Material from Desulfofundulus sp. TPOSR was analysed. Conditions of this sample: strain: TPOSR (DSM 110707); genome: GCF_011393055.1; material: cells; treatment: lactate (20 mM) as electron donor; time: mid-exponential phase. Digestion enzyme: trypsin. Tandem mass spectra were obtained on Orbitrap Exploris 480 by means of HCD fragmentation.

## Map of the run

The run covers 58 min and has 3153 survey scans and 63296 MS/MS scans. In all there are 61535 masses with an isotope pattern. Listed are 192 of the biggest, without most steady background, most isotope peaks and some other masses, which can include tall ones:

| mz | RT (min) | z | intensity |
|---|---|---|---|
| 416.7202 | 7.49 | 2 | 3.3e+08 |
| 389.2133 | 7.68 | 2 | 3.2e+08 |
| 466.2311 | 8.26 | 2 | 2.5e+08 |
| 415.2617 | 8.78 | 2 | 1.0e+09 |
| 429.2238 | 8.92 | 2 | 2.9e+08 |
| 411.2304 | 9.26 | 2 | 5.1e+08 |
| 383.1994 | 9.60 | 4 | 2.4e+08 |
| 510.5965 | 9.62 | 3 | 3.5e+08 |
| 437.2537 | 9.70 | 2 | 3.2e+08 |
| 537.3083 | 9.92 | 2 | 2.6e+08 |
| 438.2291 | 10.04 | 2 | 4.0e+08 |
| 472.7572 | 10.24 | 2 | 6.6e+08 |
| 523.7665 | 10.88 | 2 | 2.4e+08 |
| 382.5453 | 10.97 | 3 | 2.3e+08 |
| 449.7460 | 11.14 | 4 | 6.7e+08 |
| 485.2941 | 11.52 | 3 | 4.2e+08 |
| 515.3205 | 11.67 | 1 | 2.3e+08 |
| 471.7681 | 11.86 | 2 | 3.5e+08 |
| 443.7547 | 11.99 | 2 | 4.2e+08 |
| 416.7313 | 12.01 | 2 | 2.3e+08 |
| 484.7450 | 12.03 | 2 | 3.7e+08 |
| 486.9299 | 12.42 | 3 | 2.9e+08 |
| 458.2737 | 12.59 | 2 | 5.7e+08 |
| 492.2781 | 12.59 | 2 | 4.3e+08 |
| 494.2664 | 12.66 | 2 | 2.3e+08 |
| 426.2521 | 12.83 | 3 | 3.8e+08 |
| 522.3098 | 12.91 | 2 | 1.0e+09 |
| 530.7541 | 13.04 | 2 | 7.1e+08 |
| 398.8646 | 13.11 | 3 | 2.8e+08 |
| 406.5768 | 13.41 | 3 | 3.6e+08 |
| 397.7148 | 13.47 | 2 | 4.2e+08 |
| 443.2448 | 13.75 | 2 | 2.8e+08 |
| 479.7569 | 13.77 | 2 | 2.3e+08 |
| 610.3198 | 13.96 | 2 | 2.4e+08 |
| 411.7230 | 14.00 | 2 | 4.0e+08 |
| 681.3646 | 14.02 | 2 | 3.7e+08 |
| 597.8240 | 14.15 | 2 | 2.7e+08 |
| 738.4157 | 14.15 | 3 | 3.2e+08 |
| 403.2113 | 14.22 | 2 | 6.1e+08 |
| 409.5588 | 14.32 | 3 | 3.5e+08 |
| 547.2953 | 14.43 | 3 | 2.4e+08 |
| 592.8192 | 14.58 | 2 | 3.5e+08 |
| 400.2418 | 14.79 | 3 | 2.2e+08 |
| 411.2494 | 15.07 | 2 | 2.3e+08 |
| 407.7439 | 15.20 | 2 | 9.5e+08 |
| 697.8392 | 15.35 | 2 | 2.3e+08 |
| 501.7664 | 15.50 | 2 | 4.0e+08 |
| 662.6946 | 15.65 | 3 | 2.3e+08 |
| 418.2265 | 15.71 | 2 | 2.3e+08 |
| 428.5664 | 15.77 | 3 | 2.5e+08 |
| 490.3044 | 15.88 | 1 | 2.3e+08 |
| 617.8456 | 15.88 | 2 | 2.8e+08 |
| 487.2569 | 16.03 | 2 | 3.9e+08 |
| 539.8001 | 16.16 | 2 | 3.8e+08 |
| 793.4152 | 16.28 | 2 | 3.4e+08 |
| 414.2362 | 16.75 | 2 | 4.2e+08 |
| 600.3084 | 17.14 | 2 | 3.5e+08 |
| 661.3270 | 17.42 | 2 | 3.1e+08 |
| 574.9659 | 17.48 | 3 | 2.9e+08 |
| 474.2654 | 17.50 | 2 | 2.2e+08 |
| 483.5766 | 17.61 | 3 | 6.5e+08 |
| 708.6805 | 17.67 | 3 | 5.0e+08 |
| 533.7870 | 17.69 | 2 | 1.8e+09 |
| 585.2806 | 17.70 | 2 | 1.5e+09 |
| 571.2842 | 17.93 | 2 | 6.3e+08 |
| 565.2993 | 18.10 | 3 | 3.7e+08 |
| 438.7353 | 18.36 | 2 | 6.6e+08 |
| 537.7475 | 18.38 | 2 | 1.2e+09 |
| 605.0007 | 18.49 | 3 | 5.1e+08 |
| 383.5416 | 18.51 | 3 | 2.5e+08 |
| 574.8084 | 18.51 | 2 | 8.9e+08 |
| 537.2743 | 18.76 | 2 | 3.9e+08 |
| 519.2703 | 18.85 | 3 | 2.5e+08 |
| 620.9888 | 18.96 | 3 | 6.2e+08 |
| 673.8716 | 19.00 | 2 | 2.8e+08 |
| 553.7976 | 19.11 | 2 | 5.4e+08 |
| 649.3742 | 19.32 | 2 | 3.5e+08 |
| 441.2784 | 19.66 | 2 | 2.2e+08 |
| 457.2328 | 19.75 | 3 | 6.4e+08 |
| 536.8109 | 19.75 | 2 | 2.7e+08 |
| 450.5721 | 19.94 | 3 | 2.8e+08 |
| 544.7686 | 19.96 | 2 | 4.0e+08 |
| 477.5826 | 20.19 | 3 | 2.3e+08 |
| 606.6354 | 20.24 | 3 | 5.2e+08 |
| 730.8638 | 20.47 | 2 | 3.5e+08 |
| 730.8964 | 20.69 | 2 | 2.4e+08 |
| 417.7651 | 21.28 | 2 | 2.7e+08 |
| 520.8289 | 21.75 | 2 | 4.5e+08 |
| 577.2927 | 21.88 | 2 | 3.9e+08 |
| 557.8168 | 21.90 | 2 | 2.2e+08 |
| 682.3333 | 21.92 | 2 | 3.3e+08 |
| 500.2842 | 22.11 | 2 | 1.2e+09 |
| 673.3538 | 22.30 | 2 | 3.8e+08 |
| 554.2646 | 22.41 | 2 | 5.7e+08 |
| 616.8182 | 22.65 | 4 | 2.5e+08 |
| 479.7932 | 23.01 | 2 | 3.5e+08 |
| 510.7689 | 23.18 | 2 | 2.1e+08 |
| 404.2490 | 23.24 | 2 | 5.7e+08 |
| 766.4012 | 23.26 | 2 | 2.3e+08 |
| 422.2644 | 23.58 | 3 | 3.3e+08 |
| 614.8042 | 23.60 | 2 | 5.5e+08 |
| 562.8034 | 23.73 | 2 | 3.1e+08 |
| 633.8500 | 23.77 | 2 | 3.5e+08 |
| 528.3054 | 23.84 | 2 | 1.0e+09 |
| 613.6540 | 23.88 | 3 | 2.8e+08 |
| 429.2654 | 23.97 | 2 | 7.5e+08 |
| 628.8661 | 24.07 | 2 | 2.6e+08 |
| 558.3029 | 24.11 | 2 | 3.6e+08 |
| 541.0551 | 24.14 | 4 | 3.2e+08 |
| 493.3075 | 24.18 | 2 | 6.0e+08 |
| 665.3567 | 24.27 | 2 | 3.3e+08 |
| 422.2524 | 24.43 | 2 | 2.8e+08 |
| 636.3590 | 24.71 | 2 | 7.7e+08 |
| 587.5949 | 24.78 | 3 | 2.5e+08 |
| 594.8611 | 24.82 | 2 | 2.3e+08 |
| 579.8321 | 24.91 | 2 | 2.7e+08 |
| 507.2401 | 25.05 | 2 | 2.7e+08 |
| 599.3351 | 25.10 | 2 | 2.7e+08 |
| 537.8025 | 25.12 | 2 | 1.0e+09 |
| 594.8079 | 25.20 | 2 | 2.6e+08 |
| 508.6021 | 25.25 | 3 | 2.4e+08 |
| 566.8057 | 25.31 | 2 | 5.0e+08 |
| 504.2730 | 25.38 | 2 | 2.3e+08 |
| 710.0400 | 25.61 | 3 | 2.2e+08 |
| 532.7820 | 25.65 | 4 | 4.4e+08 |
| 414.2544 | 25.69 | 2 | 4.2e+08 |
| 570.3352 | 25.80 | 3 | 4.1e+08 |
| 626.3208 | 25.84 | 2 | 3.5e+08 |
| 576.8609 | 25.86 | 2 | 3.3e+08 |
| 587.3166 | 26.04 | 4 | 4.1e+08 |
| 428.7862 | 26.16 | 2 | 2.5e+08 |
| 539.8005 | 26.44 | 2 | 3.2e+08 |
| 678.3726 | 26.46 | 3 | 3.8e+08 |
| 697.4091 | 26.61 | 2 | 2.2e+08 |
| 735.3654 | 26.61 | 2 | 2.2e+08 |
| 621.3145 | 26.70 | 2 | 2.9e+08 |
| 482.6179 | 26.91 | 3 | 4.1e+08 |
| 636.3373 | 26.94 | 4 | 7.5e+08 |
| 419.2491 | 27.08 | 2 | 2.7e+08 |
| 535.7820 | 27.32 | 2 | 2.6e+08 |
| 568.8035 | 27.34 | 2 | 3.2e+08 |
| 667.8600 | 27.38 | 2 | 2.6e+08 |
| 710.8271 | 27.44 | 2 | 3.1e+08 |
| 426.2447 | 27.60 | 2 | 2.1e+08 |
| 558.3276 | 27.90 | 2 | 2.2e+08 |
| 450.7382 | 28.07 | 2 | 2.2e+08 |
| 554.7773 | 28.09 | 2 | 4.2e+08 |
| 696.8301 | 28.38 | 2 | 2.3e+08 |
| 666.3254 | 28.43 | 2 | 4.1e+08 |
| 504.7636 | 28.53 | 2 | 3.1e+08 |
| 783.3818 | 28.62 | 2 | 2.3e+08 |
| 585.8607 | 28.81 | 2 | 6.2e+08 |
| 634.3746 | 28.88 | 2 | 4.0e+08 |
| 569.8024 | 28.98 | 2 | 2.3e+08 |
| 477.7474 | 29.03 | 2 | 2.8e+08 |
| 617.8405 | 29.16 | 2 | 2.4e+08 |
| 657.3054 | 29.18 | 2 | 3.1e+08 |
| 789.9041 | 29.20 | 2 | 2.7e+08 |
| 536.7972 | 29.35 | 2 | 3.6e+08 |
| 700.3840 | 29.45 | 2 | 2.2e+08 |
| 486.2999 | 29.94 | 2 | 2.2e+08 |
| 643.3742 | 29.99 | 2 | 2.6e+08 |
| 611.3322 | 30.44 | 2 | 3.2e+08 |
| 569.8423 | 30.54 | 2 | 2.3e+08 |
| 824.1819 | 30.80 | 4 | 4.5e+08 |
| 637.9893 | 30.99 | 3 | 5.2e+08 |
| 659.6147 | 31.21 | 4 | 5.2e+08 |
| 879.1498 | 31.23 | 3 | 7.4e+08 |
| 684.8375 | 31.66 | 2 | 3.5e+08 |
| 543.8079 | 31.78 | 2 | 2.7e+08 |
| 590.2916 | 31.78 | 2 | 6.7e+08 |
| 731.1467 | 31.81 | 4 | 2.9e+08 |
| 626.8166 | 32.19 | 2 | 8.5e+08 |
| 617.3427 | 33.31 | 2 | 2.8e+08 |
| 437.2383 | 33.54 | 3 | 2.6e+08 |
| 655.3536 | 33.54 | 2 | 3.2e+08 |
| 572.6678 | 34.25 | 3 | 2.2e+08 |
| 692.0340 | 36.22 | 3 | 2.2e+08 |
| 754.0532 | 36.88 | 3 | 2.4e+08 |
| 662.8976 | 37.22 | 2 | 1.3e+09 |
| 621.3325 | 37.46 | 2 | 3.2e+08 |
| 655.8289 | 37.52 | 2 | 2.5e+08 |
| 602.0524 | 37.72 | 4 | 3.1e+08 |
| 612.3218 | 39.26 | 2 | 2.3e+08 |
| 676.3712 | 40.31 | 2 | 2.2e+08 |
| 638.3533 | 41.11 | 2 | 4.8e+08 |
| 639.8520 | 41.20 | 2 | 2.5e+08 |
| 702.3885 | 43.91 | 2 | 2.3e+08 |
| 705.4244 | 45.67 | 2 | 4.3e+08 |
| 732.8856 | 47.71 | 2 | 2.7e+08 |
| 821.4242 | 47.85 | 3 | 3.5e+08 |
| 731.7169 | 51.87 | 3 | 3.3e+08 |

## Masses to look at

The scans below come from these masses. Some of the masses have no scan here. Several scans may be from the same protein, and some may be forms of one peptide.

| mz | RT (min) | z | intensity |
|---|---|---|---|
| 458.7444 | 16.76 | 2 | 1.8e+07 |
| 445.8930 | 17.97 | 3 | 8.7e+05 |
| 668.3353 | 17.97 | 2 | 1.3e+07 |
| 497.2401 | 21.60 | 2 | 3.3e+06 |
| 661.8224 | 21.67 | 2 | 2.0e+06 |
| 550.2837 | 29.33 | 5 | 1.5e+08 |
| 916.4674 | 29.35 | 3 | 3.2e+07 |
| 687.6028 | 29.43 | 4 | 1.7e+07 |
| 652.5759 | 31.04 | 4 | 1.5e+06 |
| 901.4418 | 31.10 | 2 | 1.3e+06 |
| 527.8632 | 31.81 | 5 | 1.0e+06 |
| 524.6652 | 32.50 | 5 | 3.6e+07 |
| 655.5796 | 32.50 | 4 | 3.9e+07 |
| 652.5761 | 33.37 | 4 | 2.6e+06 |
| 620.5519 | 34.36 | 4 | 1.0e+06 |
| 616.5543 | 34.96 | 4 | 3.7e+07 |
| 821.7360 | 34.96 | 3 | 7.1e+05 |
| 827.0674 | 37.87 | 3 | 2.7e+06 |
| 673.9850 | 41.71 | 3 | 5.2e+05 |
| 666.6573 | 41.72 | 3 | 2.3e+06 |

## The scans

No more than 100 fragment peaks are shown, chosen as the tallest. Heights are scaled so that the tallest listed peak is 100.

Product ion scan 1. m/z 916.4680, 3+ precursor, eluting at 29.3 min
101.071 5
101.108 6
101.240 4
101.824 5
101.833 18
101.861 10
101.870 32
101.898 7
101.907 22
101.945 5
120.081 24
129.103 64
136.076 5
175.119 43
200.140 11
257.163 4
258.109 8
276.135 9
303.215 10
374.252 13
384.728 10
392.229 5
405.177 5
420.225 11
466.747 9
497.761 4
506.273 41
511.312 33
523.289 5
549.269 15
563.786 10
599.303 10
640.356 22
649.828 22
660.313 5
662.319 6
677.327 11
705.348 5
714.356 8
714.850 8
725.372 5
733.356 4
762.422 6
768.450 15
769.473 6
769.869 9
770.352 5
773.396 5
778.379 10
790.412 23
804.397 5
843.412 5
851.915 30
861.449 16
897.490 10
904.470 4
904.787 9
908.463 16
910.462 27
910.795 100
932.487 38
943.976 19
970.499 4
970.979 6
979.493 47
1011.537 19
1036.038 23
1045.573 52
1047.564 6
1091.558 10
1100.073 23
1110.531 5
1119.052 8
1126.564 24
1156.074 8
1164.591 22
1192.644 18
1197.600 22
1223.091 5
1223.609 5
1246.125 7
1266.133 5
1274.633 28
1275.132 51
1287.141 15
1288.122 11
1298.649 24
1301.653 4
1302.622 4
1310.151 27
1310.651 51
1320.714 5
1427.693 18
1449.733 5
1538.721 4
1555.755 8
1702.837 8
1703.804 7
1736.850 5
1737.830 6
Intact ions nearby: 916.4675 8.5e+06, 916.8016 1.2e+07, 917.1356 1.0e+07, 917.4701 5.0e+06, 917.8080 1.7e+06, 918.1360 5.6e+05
Proposed peptides: {"KAGYEQIAAIFQETADNEKEHAKR": "99%"}
Source protein: Rubrerythrin (SAMN02745219_03239, A0A1M6LTK3, Desulfofundulus thermosubterraneus)
Explained peaks: 175.119 y1, 303.215 y2, 374.252 y3, 511.312 y4, 640.356 y5, 768.450 y6, 384.728 y6^2, 897.490 y7, 1011.537 y8, 506.273 y8^2, 1126.564 y9, 563.786 y9^2, 1197.600 y10, 599.303 y10^2, 1298.649 y11, 649.828 y11^2, 1427.693 y12, 714.356 y12^2, 1555.755 y13, 778.379 y13^2, 851.915 y14^2, 908.463 y15^2, 943.976 y16^2, 979.493 y17^2, 1036.038 y18^2, 1100.073 y19^2, 1164.591 y20^2, 1246.125 y21^2, 1274.633 y22^2, 1310.151 y23^2, 200.140 b2, 257.163 b3, 420.225 b4, 549.269 b5, 677.327 b6, 790.412 b7, 861.449 b8, 932.487 b9, 466.747 b9^2, 1045.573 b10, 523.289 b10^2, 1192.644 b11, 1449.733 b13, 725.372 b13^2, 1736.850 b16, 1119.052 b20^2, 1223.091 b22^2, 1287.141 b23^2, 497.761 y8-17^2, 705.348 y12-18^2, 1538.721 y13-17, 769.869 y13-17^2, 970.979 y17-17^2, 1091.558 y19-17^2, 1156.074 y20-17^2, 1110.531 b20-17^2, 101.108 a1, 392.229 a4, 762.422 a7, 910.462 parent-18^3, 910.795 parent-17^3, 258.109 internal EQ, 276.135 internal FQ, 405.177 internal FQE, 101.071 imm(Q), 120.081 imm(F), 136.076 imm(Y), 1275.132 y22^2+i, 1310.651 y23^2+i

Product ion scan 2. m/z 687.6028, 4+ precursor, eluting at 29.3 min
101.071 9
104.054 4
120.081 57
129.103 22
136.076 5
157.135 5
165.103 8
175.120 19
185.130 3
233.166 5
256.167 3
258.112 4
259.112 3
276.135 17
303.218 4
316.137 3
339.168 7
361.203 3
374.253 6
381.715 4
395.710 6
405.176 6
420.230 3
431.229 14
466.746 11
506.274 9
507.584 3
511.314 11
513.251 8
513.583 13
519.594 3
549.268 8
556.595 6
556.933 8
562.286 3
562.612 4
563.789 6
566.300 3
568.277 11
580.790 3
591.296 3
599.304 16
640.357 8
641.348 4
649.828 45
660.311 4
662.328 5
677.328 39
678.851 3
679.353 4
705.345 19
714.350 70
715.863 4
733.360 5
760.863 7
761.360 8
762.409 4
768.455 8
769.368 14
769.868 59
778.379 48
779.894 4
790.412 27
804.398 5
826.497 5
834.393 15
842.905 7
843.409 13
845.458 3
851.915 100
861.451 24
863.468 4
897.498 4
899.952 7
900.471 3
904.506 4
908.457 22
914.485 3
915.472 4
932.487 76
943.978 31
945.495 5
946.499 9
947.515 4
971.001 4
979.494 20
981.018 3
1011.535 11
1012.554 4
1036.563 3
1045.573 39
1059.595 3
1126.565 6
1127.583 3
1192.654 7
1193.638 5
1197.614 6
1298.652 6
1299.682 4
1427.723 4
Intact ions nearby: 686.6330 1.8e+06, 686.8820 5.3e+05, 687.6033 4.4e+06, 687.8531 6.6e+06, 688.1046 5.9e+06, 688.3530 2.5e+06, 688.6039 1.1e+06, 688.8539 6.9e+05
The same neutral mass as scan 1, at another charge and at about the same time. Shared peaks include scan 1's y11, y11^2, y12^2, y13^2, y14^2, y15^2, y16^2 and y17^2.
Proposed peptides: {"KAGYEQIAAIFQETADNEKEHAKR": "99%"}
Source protein: Rubrerythrin (SAMN02745219_03239, A0A1M6LTK3, Desulfofundulus thermosubterraneus)
Explained peaks: 175.120 y1, 303.218 y2, 374.253 y3, 511.314 y4, 640.357 y5, 768.455 y6, 897.498 y7, 1011.535 y8, 506.274 y8^2, 1126.565 y9, 563.789 y9^2, 1197.614 y10, 599.304 y10^2, 1298.652 y11, 649.828 y11^2, 714.350 y12^2, 778.379 y13^2, 851.915 y14^2, 568.277 y14^3, 908.457 y15^2, 943.978 y16^2, 979.494 y17^2, 420.230 b4, 549.268 b5, 677.328 b6, 339.168 b6^2, 790.412 b7, 395.710 b7^2, 861.451 b8, 431.229 b8^2, 932.487 b9, 466.746 b9^2, 1045.573 b10, 1192.654 b11, 705.345 y12-18^2, 769.368 y13-18^2, 769.868 y13-17^2, 842.905 y14-18^2, 843.409 y14-17^2, 899.952 y15-17^2, 120.081 b3-18^2, 914.485 b9-18, 915.472 b9-17, 157.135 internal IA-28, 185.130 internal IA, 256.167 internal IAA, 258.112 internal EQ, 276.135 internal FQ, 405.176 internal FQE, 101.071 imm(Q), 136.076 imm(Y)

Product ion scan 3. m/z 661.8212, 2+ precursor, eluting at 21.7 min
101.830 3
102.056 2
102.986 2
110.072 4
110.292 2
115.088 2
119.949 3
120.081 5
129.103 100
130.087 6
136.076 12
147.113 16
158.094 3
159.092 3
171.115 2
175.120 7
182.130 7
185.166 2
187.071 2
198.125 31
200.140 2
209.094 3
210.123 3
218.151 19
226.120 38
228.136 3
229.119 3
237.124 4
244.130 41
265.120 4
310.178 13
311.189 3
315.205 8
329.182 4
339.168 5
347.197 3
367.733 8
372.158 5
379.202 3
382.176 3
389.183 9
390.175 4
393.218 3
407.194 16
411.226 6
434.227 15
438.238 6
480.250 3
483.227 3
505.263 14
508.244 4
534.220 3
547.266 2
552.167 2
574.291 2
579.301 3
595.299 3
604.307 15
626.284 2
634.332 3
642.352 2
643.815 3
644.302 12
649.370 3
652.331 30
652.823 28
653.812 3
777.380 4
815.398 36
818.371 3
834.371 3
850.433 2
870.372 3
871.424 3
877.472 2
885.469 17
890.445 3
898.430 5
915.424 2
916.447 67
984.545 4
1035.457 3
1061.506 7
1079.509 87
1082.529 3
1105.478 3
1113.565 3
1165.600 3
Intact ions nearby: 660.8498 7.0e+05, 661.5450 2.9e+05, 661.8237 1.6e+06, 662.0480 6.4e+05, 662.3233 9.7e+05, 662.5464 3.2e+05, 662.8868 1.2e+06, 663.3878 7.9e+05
Proposed peptides: {"N(deam)KYTYFASEAK": "99%"}
Source protein: Rubrerythrin (SAMN02745219_03239, A0A1M6LTK3, Desulfofundulus thermosubterraneus)
Explained peaks: 147.113 y1, 218.151 y2, 347.197 y3, 434.227 y4, 505.263 y5, 652.331 y6, 815.398 y7, 916.447 y8, 1079.509 y9, 604.307 y10^2, 244.130 b2, 407.194 b3, 508.244 b4, 818.371 b6, 1105.478 b9, 129.103 y1-18, 130.087 y1-17, 200.140 y2-18, 329.182 y3-18, 898.430 y8-18, 1061.506 y9-18, 595.299 y10-18^2, 226.120 b2-18, 389.183 b3-18, 379.202 a3, 480.250 a4, 237.124 internal YT-28, 265.120 internal YT, 382.176 internal YFA, 393.218 internal KYT, 483.227 internal TYFA, 102.056 imm(E), 120.081 imm(F), 136.076 imm(Y)

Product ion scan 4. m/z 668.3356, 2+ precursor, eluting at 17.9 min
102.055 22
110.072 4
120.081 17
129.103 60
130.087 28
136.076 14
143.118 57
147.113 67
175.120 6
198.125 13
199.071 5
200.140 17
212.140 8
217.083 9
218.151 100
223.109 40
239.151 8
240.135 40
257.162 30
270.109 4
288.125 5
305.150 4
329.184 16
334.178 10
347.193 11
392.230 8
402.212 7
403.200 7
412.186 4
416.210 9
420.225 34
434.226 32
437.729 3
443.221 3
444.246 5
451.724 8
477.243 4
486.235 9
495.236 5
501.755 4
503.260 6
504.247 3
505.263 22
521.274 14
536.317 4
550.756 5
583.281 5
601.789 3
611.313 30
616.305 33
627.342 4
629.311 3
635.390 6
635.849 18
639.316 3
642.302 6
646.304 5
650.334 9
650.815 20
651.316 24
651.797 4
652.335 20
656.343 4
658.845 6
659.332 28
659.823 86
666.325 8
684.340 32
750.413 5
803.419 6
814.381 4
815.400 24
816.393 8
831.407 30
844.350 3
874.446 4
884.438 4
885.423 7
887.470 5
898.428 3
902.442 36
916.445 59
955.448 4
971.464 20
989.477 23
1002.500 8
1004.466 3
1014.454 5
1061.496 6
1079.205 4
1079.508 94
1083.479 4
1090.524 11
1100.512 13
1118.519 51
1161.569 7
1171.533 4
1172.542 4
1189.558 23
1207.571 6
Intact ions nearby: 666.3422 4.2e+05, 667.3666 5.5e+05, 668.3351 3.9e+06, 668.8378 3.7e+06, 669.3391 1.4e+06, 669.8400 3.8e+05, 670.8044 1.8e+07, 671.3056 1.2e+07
Compared with scan 3, this peptide measures about 13.03 Da heavier. Recurring here: that scan's y2, y3, y4, y5, y6, y7, y8 and y9. Moved by the same mass: scan 3's b2 to 257.162, b3 to 420.225, b4 to 521.274, b6 to 831.407, b9 to 1118.519.
Proposed peptides: {"NK(me)YTYFASEAK": "90%"}
Source protein: Rubrerythrin (SAMN02745219_03239, A0A1M6LTK3, Desulfofundulus thermosubterraneus)
Explained peaks: 147.113 y1, 218.151 y2, 347.193 y3, 434.226 y4, 505.263 y5, 652.335 y6, 815.400 y7, 916.445 y8, 1079.508 y9, 611.313 y10^2, 257.162 b2, 420.225 b3, 521.274 b4, 684.340 b5, 831.407 b6, 416.210 b6^2, 902.442 b7, 451.724 b7^2, 989.477 b8, 1118.519 b9, 1189.558 b10, 129.103 y1-18, 130.087 y1-17, 200.140 y2-18, 329.184 y3-18, 898.428 y8-18, 1061.496 y9-18, 239.151 b2-18, 240.135 b2-17, 402.212 b3-18, 403.200 b3-17, 503.260 b4-18, 504.247 b4-17, 666.325 b5-18, 814.381 b6-17, 884.438 b7-18, 885.423 b7-17, 971.464 b8-18, 486.235 b8-18^2, 1100.512 b9-18, 550.756 b9-18^2, 392.230 a3, 656.343 a5, 874.446 a7, 1090.524 a9, 1161.569 a10, 659.332 parent-18^2, 659.823 parent-17^2, 199.071 internal SE-18, 217.083 internal SE, 412.186 internal TYF, 102.055 imm(E), 120.081 imm(F), 136.076 imm(Y)

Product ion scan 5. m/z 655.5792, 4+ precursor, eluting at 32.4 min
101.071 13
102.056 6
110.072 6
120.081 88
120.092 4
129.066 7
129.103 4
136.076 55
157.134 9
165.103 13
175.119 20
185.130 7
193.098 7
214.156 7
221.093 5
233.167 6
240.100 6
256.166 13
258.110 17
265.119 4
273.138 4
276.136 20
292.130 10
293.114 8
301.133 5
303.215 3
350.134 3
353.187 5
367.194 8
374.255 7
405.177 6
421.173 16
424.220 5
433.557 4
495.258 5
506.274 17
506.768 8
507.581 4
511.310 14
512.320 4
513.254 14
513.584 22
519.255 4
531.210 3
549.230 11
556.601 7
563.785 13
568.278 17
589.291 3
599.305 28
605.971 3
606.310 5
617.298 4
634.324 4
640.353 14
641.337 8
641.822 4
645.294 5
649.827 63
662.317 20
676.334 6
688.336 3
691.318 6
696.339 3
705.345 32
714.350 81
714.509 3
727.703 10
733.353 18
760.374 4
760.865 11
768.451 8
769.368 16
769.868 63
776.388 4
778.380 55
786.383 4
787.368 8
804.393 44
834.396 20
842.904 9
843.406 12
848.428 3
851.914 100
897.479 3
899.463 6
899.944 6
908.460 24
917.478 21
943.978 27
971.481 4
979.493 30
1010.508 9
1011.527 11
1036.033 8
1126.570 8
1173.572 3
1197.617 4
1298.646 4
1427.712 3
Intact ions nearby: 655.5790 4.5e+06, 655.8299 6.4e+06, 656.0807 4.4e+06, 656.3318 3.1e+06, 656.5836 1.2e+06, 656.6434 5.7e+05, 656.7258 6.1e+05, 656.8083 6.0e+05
Against scan 2, the neutral mass is about 128.09 Da lighter. Recurring here: scan 2's y11^2, y12^2, y13^2, y14^2, y14^3, y15^2, y16^2 and y17^2. Moved by the same mass: that scan's b4 to 292.130 (b3 here), b5 to 421.173 (b4 here), b6 to 549.230 (b5 here), b7 to 662.317 (b6 here), b8 to 733.353 (b7 here).
Proposed peptides: {"AGYEQIAAIFQETADNEKEHAKR": "99%"}
Source protein: Rubrerythrin (SAMN02745219_03239, A0A1M6LTK3, Desulfofundulus thermosubterraneus)
Explained peaks: 175.119 y1, 303.215 y2, 374.255 y3, 511.310 y4, 640.353 y5, 768.451 y6, 1011.527 y8, 506.274 y8^2, 1126.570 y9, 563.785 y9^2, 599.305 y10^2, 1298.646 y11, 649.827 y11^2, 433.557 y11^3, 714.350 y12^2, 778.380 y13^2, 519.255 y13^3, 851.914 y14^2, 568.278 y14^3, 908.460 y15^2, 605.971 y15^3, 943.978 y16^2, 979.493 y17^2, 1036.033 y18^2, 129.066 b2, 292.130 b3, 421.173 b4, 549.230 b5, 662.317 b6, 733.353 b7, 804.393 b8, 917.478 b9, 705.345 y12-18^2, 769.368 y13-18^2, 769.868 y13-17^2, 842.904 y14-18^2, 843.406 y14-17^2, 899.944 y15-17^2, 645.294 b6-17, 786.383 b8-18, 787.368 b8-17, 899.463 b9-18, 101.071 a2, 634.324 a6, 157.134 internal IA-28, 185.130 internal IA, 193.098 internal GY-28, 221.093 internal GY, 240.100 internal EQ-18, 256.166 internal IAA, 258.110 internal EQ, 265.119 internal YE-28, 276.136 internal FQ, 293.114 internal YE, 350.134 internal GYE, 405.177 internal FQE, 102.056 imm(E), 110.072 imm(H), 120.081 imm(F), 136.076 imm(Y), 606.310 y15^3+i

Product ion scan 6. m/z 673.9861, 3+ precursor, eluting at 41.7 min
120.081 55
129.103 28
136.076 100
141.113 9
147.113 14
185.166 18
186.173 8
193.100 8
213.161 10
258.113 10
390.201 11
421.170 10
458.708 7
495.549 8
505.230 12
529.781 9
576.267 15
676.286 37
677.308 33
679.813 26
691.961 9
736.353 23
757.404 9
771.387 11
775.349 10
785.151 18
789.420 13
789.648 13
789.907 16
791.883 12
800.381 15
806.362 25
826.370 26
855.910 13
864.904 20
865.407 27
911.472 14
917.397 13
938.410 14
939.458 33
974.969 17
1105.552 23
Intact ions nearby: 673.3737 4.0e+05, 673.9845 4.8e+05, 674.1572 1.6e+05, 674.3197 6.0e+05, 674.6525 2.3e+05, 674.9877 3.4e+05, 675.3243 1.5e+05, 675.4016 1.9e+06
Proposed peptides: not identified

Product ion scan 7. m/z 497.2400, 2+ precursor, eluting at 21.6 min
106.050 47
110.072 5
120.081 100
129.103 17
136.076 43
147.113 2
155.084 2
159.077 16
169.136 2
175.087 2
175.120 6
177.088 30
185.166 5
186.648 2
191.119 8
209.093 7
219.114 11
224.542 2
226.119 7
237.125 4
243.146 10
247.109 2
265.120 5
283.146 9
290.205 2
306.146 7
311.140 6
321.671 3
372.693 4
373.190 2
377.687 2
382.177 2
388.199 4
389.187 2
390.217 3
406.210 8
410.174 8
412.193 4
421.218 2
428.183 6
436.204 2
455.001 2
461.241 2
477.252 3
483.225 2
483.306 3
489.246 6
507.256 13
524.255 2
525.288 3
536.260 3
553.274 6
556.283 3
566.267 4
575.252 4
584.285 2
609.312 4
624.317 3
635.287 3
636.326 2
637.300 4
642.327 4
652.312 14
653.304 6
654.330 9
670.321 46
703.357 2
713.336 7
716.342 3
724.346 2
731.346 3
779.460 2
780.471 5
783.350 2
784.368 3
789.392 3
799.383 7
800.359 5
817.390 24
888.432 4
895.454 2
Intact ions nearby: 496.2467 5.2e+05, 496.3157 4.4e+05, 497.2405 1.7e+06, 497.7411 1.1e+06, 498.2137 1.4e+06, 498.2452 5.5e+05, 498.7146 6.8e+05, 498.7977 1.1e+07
Proposed peptides: {"NKYTYFAS": "99%"}
Source protein: Rubrerythrin (SAMN02745219_03239, A0A1M6LTK3, Desulfofundulus thermosubterraneus)
Explained peaks: 106.050 y1, 177.088 y2, 243.146 b2, 406.210 b3, 507.256 b4, 670.321 b5, 817.390 b6, 888.432 b7, 159.077 y2-18, 306.146 y3-18, 226.119 b2-17, 388.199 b3-18, 389.187 b3-17, 489.246 b4-18, 652.312 b5-18, 799.383 b6-18, 800.359 b6-17, 436.204 b7-17^2, 642.327 a5, 789.392 a6, 191.119 internal FA-28, 219.114 internal FA, 237.125 internal YT-28, 247.109 internal YT-18, 265.120 internal YT, 283.146 internal YF-28, 311.140 internal YF, 382.177 internal YFA, 410.174 internal YTY-18, 428.183 internal YTY, 483.225 internal TYFA, 575.252 internal YTYF, 120.081 imm(F), 136.076 imm(Y)

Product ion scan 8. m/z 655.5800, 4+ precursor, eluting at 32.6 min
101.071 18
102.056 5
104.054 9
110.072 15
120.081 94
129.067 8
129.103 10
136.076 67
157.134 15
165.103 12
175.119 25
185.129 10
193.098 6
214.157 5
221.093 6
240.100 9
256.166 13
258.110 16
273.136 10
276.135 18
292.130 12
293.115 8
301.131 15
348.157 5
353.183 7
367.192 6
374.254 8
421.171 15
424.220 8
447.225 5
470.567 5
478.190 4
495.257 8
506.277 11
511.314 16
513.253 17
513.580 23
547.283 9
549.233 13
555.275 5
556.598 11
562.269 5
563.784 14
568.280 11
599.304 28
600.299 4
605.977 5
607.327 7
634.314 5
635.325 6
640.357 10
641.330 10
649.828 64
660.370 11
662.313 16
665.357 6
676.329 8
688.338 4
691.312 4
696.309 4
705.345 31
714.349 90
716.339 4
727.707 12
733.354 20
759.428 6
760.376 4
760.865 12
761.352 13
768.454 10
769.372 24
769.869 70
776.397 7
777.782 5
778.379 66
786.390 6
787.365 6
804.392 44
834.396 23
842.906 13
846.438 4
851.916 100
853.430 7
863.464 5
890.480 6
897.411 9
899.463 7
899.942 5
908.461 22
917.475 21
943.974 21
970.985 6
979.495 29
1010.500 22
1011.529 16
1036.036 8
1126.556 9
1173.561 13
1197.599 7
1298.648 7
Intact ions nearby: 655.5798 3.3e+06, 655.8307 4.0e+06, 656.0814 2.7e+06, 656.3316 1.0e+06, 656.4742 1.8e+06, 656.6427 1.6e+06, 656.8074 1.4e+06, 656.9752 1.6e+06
The same precursor as scan 5 and at about the same time. Shared peaks include scan 5's y13^2, y14^2, y14^3, y15^2, y15^3, y16^2, y17^2 and y18^2.
Proposed peptides: {"AGYEQIAAIFQETADNEKEHAKR": "99%"}
Source protein: Rubrerythrin (SAMN02745219_03239, A0A1M6LTK3, Desulfofundulus thermosubterraneus)
Explained peaks: 175.119 y1, 374.254 y3, 511.314 y4, 640.357 y5, 768.454 y6, 1011.529 y8, 506.277 y8^2, 1126.556 y9, 563.784 y9^2, 1197.599 y10, 599.304 y10^2, 1298.648 y11, 649.828 y11^2, 714.349 y12^2, 778.379 y13^2, 851.916 y14^2, 568.280 y14^3, 908.461 y15^2, 605.977 y15^3, 943.974 y16^2, 979.495 y17^2, 1036.036 y18^2, 129.067 b2, 292.130 b3, 421.171 b4, 549.233 b5, 662.313 b6, 733.354 b7, 804.392 b8, 917.475 b9, 555.275 y9-17^2, 705.345 y12-18^2, 769.372 y13-18^2, 769.869 y13-17^2, 842.906 y14-18^2, 899.942 y15-17^2, 970.985 y17-17^2, 786.390 b8-18, 787.365 b8-17, 899.463 b9-18, 101.071 a2, 776.397 a8, 157.134 internal IA-28, 185.129 internal IA, 193.098 internal GY-28, 221.093 internal GY, 240.100 internal EQ-18, 256.166 internal IAA, 258.110 internal EQ, 276.135 internal FQ, 293.115 internal YE, 102.056 imm(E), 110.072 imm(H), 120.081 imm(F), 136.076 imm(Y)

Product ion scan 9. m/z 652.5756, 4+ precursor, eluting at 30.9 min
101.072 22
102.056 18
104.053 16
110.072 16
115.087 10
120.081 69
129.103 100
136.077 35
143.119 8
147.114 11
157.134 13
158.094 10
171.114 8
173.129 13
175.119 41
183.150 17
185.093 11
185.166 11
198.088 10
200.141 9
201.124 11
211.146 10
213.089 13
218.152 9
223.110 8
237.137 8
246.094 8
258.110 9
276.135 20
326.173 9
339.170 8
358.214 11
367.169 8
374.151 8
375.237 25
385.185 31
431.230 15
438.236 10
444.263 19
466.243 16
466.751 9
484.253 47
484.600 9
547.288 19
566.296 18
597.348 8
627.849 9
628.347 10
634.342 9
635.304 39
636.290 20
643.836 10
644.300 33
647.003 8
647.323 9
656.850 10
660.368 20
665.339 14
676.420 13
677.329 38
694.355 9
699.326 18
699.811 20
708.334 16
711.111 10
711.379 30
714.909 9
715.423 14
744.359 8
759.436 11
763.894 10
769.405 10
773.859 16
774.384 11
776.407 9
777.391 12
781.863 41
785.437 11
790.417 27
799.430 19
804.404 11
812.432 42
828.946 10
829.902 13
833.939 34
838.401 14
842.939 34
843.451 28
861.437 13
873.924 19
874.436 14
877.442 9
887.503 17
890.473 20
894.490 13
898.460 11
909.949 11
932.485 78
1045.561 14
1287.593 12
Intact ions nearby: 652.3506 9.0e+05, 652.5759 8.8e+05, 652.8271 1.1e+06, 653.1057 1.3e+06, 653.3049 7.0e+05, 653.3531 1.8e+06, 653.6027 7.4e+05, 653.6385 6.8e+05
Proposed peptides: {"KAGYEQIAAIFQETADNEKEH(ox)AK": "30%", "anything else": "70%"}
Source protein: Rubrerythrin (SAMN02745219_03239, A0A1M6LTK3, Desulfofundulus thermosubterraneus), if the peptide is right
Explained peaks: 147.114 y1, 218.152 y2, 628.347 y5, 1287.593 y11, 644.300 y11^2, 708.334 y12^2, 781.863 y13^2, 838.401 y14^2, 873.924 y15^2, 200.141 b2, 677.329 b6, 339.170 b6^2, 790.417 b7, 431.230 b8^2, 932.485 b9, 466.751 b9^2, 1045.561 b10, 129.103 y1-18, 201.124 y2-17, 635.304 y11-18^2, 699.326 y12-18^2, 699.811 y12-17^2, 829.902 y14-17^2, 843.451 b8-18, 101.072 imm(Q), 102.056 imm(E), 110.072 imm(H), 120.081 imm(F), 136.077 imm(Y)

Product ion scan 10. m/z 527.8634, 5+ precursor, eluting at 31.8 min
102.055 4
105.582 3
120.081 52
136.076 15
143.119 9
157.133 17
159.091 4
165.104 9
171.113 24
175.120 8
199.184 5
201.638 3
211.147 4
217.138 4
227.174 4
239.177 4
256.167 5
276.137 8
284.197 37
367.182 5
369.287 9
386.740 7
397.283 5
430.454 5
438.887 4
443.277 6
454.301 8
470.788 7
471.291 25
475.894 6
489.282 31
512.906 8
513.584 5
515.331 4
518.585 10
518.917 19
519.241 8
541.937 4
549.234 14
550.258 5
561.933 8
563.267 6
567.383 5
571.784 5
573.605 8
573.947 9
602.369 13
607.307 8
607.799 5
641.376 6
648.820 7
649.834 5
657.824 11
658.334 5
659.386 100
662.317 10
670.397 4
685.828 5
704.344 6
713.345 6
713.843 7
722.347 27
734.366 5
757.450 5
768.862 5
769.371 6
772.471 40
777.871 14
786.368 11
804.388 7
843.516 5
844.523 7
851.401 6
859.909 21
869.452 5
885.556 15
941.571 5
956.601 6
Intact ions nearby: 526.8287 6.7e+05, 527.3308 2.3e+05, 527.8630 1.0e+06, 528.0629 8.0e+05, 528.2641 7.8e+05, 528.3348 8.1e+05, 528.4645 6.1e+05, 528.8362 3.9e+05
Proposed peptides: {"AGYEQIAAIFQETADNEKEH(ox)AKR": "35%", "anything else": "65%"}
Source protein: Rubrerythrin (SAMN02745219_03239, A0A1M6LTK3, Desulfofundulus thermosubterraneus), if the peptide is right
Explained peaks: 175.120 y1, 571.784 y9^2, 607.307 y10^2, 657.824 y11^2, 438.887 y11^3, 722.347 y12^2, 786.368 y13^2, 859.909 y14^2, 573.605 y14^3, 549.234 b5, 662.317 b6, 804.388 b8, 563.267 y9-17^2, 648.820 y11-18^2, 713.345 y12-18^2, 713.843 y12-17^2, 777.871 y13-17^2, 851.401 y14-17^2, 256.167 internal IAA, 102.055 imm(E), 120.081 imm(F), 136.076 imm(Y)

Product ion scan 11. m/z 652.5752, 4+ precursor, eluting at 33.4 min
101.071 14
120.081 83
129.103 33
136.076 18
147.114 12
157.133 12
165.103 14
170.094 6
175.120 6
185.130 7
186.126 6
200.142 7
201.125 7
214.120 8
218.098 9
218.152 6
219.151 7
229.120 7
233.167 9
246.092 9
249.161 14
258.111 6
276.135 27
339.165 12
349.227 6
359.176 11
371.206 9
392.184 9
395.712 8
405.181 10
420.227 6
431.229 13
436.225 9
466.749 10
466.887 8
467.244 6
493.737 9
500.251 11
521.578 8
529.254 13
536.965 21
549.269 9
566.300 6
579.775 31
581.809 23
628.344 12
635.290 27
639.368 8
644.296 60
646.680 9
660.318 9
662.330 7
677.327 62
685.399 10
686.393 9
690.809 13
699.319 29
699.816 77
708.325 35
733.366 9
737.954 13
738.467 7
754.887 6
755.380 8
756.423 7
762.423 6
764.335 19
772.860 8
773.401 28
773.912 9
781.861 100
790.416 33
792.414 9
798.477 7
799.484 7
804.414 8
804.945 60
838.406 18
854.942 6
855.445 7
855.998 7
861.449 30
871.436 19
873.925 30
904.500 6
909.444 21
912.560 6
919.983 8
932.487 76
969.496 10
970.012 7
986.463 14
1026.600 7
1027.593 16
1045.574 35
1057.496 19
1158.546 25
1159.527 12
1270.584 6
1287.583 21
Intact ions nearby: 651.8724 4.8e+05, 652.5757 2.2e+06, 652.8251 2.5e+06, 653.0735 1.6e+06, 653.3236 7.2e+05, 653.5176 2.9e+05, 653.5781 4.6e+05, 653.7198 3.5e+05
Relative to scan 2, this peptide measures about 140.11 Da lighter. Recurring here: that scan's b6^2, b7, b7^2, b8, b8^2, b9, b9^2 and b10. Shifted by that mass, divided by the ion's charge: that scan's y4 to 371.206 (y3 here), y5 to 500.251 (y4 here), y6 to 628.344 (y5 here), y8 to 871.436 (y7 here), y8^2 to 436.225 (y7^2 here).
Proposed peptides: {"KAGYEQIAAIFQETADNEKEH(ox)AK": "90%"}
Source protein: Rubrerythrin (SAMN02745219_03239, A0A1M6LTK3, Desulfofundulus thermosubterraneus)
Explained peaks: 147.114 y1, 218.152 y2, 371.206 y3, 500.251 y4, 628.344 y5, 871.436 y7, 436.225 y7^2, 986.463 y8, 493.737 y8^2, 1057.496 y9, 529.254 y9^2, 1158.546 y10, 579.775 y10^2, 1287.583 y11, 644.296 y11^2, 708.325 y12^2, 781.861 y13^2, 521.578 y13^3, 838.406 y14^2, 873.925 y15^2, 909.444 y16^2, 200.142 b2, 420.227 b4, 549.269 b5, 677.327 b6, 339.165 b6^2, 790.416 b7, 395.712 b7^2, 861.449 b8, 431.229 b8^2, 932.487 b9, 466.749 b9^2, 1045.574 b10, 129.103 y1-18, 201.125 y2-17, 635.290 y11-18^2, 699.319 y12-18^2, 699.816 y12-17^2, 772.860 y13-18^2, 773.401 b7-17, 762.423 a7, 904.500 a9, 157.133 internal IA-28, 185.130 internal IA, 258.111 internal EQ, 276.135 internal FQ, 405.181 internal FQE, 101.071 imm(Q), 120.081 imm(F), 136.076 imm(Y)

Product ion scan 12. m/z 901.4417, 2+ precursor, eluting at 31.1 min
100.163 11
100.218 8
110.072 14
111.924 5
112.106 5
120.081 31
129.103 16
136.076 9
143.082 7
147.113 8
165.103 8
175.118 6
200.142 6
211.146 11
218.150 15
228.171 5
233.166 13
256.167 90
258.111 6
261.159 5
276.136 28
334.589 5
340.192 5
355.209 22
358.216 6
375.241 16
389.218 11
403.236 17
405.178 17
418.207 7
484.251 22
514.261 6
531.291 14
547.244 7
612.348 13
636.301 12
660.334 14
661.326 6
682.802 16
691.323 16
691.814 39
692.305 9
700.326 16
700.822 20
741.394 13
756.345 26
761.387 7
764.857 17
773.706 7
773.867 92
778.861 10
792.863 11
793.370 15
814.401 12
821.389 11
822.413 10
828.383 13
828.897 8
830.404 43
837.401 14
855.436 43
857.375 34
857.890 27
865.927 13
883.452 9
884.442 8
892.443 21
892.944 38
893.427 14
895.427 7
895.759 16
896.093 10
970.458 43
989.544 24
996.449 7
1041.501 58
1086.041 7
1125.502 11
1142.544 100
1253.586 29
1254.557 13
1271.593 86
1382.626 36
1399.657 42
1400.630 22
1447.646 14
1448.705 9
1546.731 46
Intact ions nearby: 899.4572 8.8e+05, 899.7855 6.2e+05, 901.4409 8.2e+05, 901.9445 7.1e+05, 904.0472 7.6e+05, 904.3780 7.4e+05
Proposed peptides: {"AAIFQETADNEKEHAK": "99%"}
Source protein: Rubrerythrin (SAMN02745219_03239, A0A1M6LTK3, Desulfofundulus thermosubterraneus)
Explained peaks: 147.113 y1, 218.150 y2, 355.209 y3, 484.251 y4, 612.348 y5, 741.394 y6, 855.436 y7, 970.458 y8, 1041.501 y9, 1142.544 y10, 1271.593 y11, 636.301 y11^2, 1399.657 y12, 700.326 y12^2, 1546.731 y13, 773.867 y13^2, 830.404 y14^2, 865.927 y15^2, 143.082 b2, 256.167 b3, 403.236 b4, 531.291 b5, 660.334 b6, 761.387 b7, 792.863 b14^2, 828.383 b15^2, 129.103 y1-18, 200.142 y2-18, 1125.502 y10-17, 1253.586 y11-18, 1254.557 y11-17, 1382.626 y12-17, 691.323 y12-18^2, 691.814 y12-17^2, 764.857 y13-18^2, 821.389 y14-18^2, 514.261 b5-17, 814.401 b8-18, 228.171 a3, 375.241 a4, 892.443 parent-18^2, 892.944 parent-17^2, 233.166 internal IF-28, 258.111 internal QE, 261.159 internal IF, 276.136 internal FQ, 389.218 internal IFQ, 405.178 internal FQE, 110.072 imm(H), 120.081 imm(F), 700.822 y12^2+i, 793.370 b14^2+i

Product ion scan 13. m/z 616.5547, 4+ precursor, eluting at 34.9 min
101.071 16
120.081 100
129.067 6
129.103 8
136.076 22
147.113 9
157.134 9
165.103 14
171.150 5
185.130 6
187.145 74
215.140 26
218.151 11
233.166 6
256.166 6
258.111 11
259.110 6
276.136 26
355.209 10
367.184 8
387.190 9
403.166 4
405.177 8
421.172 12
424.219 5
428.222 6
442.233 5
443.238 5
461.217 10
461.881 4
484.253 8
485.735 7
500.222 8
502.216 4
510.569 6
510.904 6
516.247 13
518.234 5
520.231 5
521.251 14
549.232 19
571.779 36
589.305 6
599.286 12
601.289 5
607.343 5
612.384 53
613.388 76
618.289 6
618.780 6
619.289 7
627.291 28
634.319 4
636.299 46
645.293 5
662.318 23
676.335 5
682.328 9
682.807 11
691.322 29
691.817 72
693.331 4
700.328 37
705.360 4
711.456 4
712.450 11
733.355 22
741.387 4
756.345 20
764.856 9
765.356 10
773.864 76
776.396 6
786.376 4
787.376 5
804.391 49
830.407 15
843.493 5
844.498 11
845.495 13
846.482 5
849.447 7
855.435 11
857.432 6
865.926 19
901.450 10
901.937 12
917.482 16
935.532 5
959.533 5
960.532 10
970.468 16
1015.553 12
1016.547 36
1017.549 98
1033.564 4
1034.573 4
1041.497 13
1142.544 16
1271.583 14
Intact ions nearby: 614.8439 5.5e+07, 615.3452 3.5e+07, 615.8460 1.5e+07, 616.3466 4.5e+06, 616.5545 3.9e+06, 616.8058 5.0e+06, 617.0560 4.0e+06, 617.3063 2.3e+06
Compared with scan 5, this peptide measures about 156.10 Da lighter. The peaks in common include that scan's b2, b4, b5, b6, b7, b8 and b9. Shifted by that mass: scan 5's y2 to 147.113 (y1 here), y3 to 218.151 (y2 here), y4 to 355.209 (y3 here), y5 to 484.253 (y4 here), y8 to 855.435 (y7 here).
Proposed peptides: {"AGYEQIAAIFQETADNEKEHAK": "99%"}
Source protein: Rubrerythrin (SAMN02745219_03239, A0A1M6LTK3, Desulfofundulus thermosubterraneus)
Explained peaks: 147.113 y1, 218.151 y2, 355.209 y3, 484.253 y4, 741.387 y6, 855.435 y7, 428.222 y7^2, 970.468 y8, 485.735 y8^2, 1041.497 y9, 521.251 y9^2, 1142.544 y10, 571.779 y10^2, 1271.583 y11, 636.299 y11^2, 700.328 y12^2, 773.864 y13^2, 516.247 y13^3, 830.407 y14^2, 865.926 y15^2, 901.450 y16^2, 601.289 y16^3, 129.067 b2, 421.172 b4, 549.232 b5, 662.318 b6, 733.355 b7, 804.391 b8, 917.482 b9, 129.103 y1-18, 627.291 y11-18^2, 691.322 y12-18^2, 691.817 y12-17^2, 764.856 y13-18^2, 765.356 y13-17^2, 403.166 b4-18, 645.293 b6-17, 786.376 b8-18, 787.376 b8-17, 101.071 a2, 634.319 a6, 705.360 a7, 776.396 a8, 157.134 internal IA-28, 185.130 internal IA, 256.166 internal IAA, 258.111 internal EQ, 276.136 internal FQ, 387.190 internal EKE, 405.177 internal FQE, 442.233 internal EQIA, 120.081 imm(F), 136.076 imm(Y)

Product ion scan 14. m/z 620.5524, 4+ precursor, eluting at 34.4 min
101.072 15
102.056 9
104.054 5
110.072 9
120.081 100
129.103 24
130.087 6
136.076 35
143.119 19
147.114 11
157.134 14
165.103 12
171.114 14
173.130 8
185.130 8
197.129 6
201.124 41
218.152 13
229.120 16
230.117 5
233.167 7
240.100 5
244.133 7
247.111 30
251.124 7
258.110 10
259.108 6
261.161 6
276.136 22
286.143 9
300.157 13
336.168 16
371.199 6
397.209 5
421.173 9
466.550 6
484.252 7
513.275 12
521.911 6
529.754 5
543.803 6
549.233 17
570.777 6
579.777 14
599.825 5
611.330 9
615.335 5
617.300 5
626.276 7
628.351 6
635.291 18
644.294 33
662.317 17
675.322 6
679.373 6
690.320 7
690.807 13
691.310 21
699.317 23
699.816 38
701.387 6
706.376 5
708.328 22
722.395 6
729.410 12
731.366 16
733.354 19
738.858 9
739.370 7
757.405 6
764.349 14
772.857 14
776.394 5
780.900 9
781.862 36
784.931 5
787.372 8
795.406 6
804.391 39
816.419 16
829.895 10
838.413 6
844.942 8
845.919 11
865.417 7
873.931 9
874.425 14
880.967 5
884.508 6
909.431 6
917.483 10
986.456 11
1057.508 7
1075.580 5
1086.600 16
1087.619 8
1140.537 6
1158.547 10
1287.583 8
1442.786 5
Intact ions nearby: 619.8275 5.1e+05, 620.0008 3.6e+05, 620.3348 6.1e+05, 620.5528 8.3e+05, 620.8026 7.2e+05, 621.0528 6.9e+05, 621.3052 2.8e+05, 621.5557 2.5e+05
Against scan 13, this peptide measures about 15.99 Da heavier. Recurring here: scan 13's b4, b5, b6, b7, b8, b9, y1 and y2. Moved by the same mass, divided by the ion's charge: that scan's y3 to 371.199, y8 to 986.456, y9 to 1057.508, y10 to 1158.547, y10^2 to 579.777.
Proposed peptides: {"AGYEQIAAIFQETADNEKEH(ox)AK": "60%", "anything else": "40%"}
Source protein: Rubrerythrin (SAMN02745219_03239, A0A1M6LTK3, Desulfofundulus thermosubterraneus), if the peptide is right
Explained peaks: 147.114 y1, 218.152 y2, 371.199 y3, 628.351 y5, 986.456 y8, 1057.508 y9, 1158.547 y10, 579.777 y10^2, 1287.583 y11, 644.294 y11^2, 708.328 y12^2, 781.862 y13^2, 838.413 y14^2, 873.931 y15^2, 909.431 y16^2, 421.173 b4, 549.233 b5, 662.317 b6, 733.354 b7, 804.391 b8, 917.483 b9, 129.103 y1-18, 130.087 y1-17, 201.124 y2-17, 611.330 y5-17, 739.370 y6-18, 1140.537 y10-18, 570.777 y10-18^2, 635.291 y11-18^2, 699.317 y12-18^2, 699.816 y12-17^2, 772.857 y13-18^2, 829.895 y14-17^2, 865.417 y15-17^2, 787.372 b8-17, 101.072 a2, 776.394 a8, 157.134 internal IA-28, 185.130 internal IA, 230.117 internal EQ-28, 233.167 internal IF-28, 240.100 internal EQ-18, 258.110 internal EQ, 261.161 internal IF, 276.136 internal FQ, 102.056 imm(E), 110.072 imm(H), 120.081 imm(F), 136.076 imm(Y), 874.425 y15^2+i

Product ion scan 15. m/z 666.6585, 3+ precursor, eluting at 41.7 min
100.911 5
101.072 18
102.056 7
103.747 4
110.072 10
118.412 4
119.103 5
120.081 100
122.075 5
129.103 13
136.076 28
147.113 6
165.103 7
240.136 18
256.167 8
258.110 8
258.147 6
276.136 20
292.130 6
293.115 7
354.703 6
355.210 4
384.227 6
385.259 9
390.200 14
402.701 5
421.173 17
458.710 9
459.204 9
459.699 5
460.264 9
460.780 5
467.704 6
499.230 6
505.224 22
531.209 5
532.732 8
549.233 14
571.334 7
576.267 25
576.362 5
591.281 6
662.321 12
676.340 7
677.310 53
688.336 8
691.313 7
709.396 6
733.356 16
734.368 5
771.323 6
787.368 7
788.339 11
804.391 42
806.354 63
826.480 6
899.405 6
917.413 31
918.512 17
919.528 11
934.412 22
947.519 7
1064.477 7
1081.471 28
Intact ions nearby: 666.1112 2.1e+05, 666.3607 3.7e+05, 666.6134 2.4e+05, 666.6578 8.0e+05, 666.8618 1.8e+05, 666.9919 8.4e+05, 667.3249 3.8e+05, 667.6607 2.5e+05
Relative to scan 13, the neutral mass is about 465.24 Da lighter. Shared peaks include that scan's b4, b5, b6, b7, b8 and y1. Shifted by that mass: that scan's y7 to 390.200 (y3 here), y8 to 505.224 (y4 here), y9 to 576.267 (y5 here), y10 to 677.310 (y6 here), y11 to 806.354 (y7 here).
Proposed peptides: {"AGYEQIAAIFQETADNEK": "99%"}
Source protein: Rubrerythrin (SAMN02745219_03239, A0A1M6LTK3, Desulfofundulus thermosubterraneus)
Explained peaks: 147.113 y1, 390.200 y3, 505.224 y4, 576.267 y5, 677.310 y6, 806.354 y7, 934.412 y8, 467.704 y8^2, 1081.471 y9, 292.130 b3, 421.173 b4, 549.233 b5, 662.321 b6, 733.356 b7, 804.391 b8, 129.103 y1-18, 258.147 y2-18, 788.339 y7-18, 458.710 y8-18^2, 459.204 y8-17^2, 532.732 y9-17^2, 787.368 b8-17, 101.072 a2, 256.167 internal IAA, 258.110 internal EQ, 276.136 internal FQ, 293.115 internal YE, 384.227 internal QIAA, 102.056 imm(E), 120.081 imm(F), 136.076 imm(Y)

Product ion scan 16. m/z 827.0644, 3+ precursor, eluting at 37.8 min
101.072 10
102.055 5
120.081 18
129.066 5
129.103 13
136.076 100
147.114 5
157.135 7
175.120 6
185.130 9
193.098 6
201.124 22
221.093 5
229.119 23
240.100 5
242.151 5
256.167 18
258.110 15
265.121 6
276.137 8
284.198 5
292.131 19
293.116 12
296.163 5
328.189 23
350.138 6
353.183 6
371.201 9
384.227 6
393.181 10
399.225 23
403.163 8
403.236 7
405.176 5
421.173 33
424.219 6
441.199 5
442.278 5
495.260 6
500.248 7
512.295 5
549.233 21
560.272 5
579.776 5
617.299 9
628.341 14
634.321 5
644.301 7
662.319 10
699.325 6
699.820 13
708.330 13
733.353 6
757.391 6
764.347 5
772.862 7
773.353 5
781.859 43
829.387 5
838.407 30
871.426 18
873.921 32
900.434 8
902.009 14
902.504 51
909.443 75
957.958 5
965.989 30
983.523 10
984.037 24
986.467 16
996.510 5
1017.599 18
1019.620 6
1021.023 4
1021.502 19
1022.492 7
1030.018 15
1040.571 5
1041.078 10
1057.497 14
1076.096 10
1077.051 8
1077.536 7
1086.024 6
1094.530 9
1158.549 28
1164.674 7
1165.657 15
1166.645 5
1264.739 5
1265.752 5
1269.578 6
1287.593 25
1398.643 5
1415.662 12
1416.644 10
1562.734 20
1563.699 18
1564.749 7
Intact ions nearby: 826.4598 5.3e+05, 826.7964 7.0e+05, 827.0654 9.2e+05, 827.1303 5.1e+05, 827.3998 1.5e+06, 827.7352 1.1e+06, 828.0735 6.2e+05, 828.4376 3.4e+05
Relative to scan 13, this peptide measures about 15.98 Da heavier. The peaks in common include that scan's b2, b4, b5, b6, b7 and y1. Moved by the same mass, divided by the ion's charge: that scan's y7 to 871.426, y8 to 986.467, y9 to 1057.497, y10 to 1158.549, y10^2 to 579.776.
Proposed peptides: {"AGYEQIAAIFQETADNEKEH(ox)AK": "75%", "anything else": "25%"}
Source protein: Rubrerythrin (SAMN02745219_03239, A0A1M6LTK3, Desulfofundulus thermosubterraneus), if the peptide is right
Explained peaks: 147.114 y1, 371.201 y3, 500.248 y4, 628.341 y5, 757.391 y6, 871.426 y7, 986.467 y8, 1057.497 y9, 1158.549 y10, 579.776 y10^2, 1287.593 y11, 644.301 y11^2, 1415.662 y12, 708.330 y12^2, 1562.734 y13, 781.859 y13^2, 838.407 y14^2, 873.921 y15^2, 909.443 y16^2, 965.989 y17^2, 1030.018 y18^2, 1094.530 y19^2, 129.066 b2, 292.131 b3, 421.173 b4, 549.233 b5, 662.319 b6, 733.353 b7, 129.103 y1-18, 201.124 y2-17, 1269.578 y11-18, 1398.643 y12-17, 699.325 y12-18^2, 699.820 y12-17^2, 772.862 y13-18^2, 773.353 y13-17^2, 829.387 y14-18^2, 1021.023 y18-18^2, 1021.502 y18-17^2, 1086.024 y19-17^2, 403.163 b4-18, 900.434 b9-17, 101.072 a2, 393.181 a4, 634.321 a6, 157.135 internal IA-28, 185.130 internal IA, 193.098 internal GY-28, 221.093 internal GY, 240.100 internal EQ-18, 242.151 internal QI, 256.167 internal IAA, 258.110 internal EQ, 265.121 internal YE-28, 276.137 internal FQ, 293.116 internal YE, 350.138 internal GYE, 384.227 internal QIAA, 403.236 internal AAIF, 102.055 imm(E), 120.081 imm(F), 136.076 imm(Y)

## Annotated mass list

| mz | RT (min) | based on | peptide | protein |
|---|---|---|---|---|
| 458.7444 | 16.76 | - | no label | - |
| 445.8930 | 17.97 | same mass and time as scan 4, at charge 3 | NK(me)YTYFASEAK | Rubrerythrin (A0A1M6LTK3) |
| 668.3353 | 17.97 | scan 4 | NK(me)YTYFASEAK | Rubrerythrin (A0A1M6LTK3) |
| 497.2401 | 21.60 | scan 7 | NKYTYFAS | Rubrerythrin (A0A1M6LTK3) |
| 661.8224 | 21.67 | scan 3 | N(deam)KYTYFASEAK | Rubrerythrin (A0A1M6LTK3) |
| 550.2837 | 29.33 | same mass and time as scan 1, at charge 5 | KAGYEQIAAIFQETADNEKEHAKR | Rubrerythrin (A0A1M6LTK3) |
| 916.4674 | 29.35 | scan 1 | KAGYEQIAAIFQETADNEKEHAKR | Rubrerythrin (A0A1M6LTK3) |
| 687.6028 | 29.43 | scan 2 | KAGYEQIAAIFQETADNEKEHAKR | Rubrerythrin (A0A1M6LTK3) |
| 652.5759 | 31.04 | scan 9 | KAGYEQIAAIFQETADNEKEH(ox)AK (only a guess) | Rubrerythrin (A0A1M6LTK3), if the peptide is right |
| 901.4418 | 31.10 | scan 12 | AAIFQETADNEKEHAK | Rubrerythrin (A0A1M6LTK3) |
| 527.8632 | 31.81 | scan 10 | AGYEQIAAIFQETADNEKEH(ox)AKR (only a guess) | Rubrerythrin (A0A1M6LTK3), if the peptide is right |
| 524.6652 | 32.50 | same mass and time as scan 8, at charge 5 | AGYEQIAAIFQETADNEKEHAKR | Rubrerythrin (A0A1M6LTK3) |
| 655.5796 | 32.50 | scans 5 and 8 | AGYEQIAAIFQETADNEKEHAKR | Rubrerythrin (A0A1M6LTK3) |
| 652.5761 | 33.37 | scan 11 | KAGYEQIAAIFQETADNEKEH(ox)AK | Rubrerythrin (A0A1M6LTK3) |
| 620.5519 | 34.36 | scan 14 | AGYEQIAAIFQETADNEKEH(ox)AK (uncertain) | Rubrerythrin (A0A1M6LTK3), if the peptide is right |
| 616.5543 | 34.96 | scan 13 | AGYEQIAAIFQETADNEKEHAK | Rubrerythrin (A0A1M6LTK3) |
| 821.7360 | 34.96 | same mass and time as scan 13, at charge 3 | AGYEQIAAIFQETADNEKEHAK | Rubrerythrin (A0A1M6LTK3) |
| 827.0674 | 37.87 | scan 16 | AGYEQIAAIFQETADNEKEH(ox)AK (uncertain) | Rubrerythrin (A0A1M6LTK3), if the peptide is right |
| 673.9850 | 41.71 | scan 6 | no label | - |
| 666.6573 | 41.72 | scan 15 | AGYEQIAAIFQETADNEK | Rubrerythrin (A0A1M6LTK3) |

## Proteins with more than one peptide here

- Scans 1, 2, 3, 4, 5, 7, 8, 11, 12, 13 and 15: 8 peptides of Rubrerythrin (SAMN02745219_03239, A0A1M6LTK3, Desulfofundulus thermosubterraneus). These scans cover residues 25-59 of its 178 residues. Scans 9, 10, 14 and 16 may belong here too.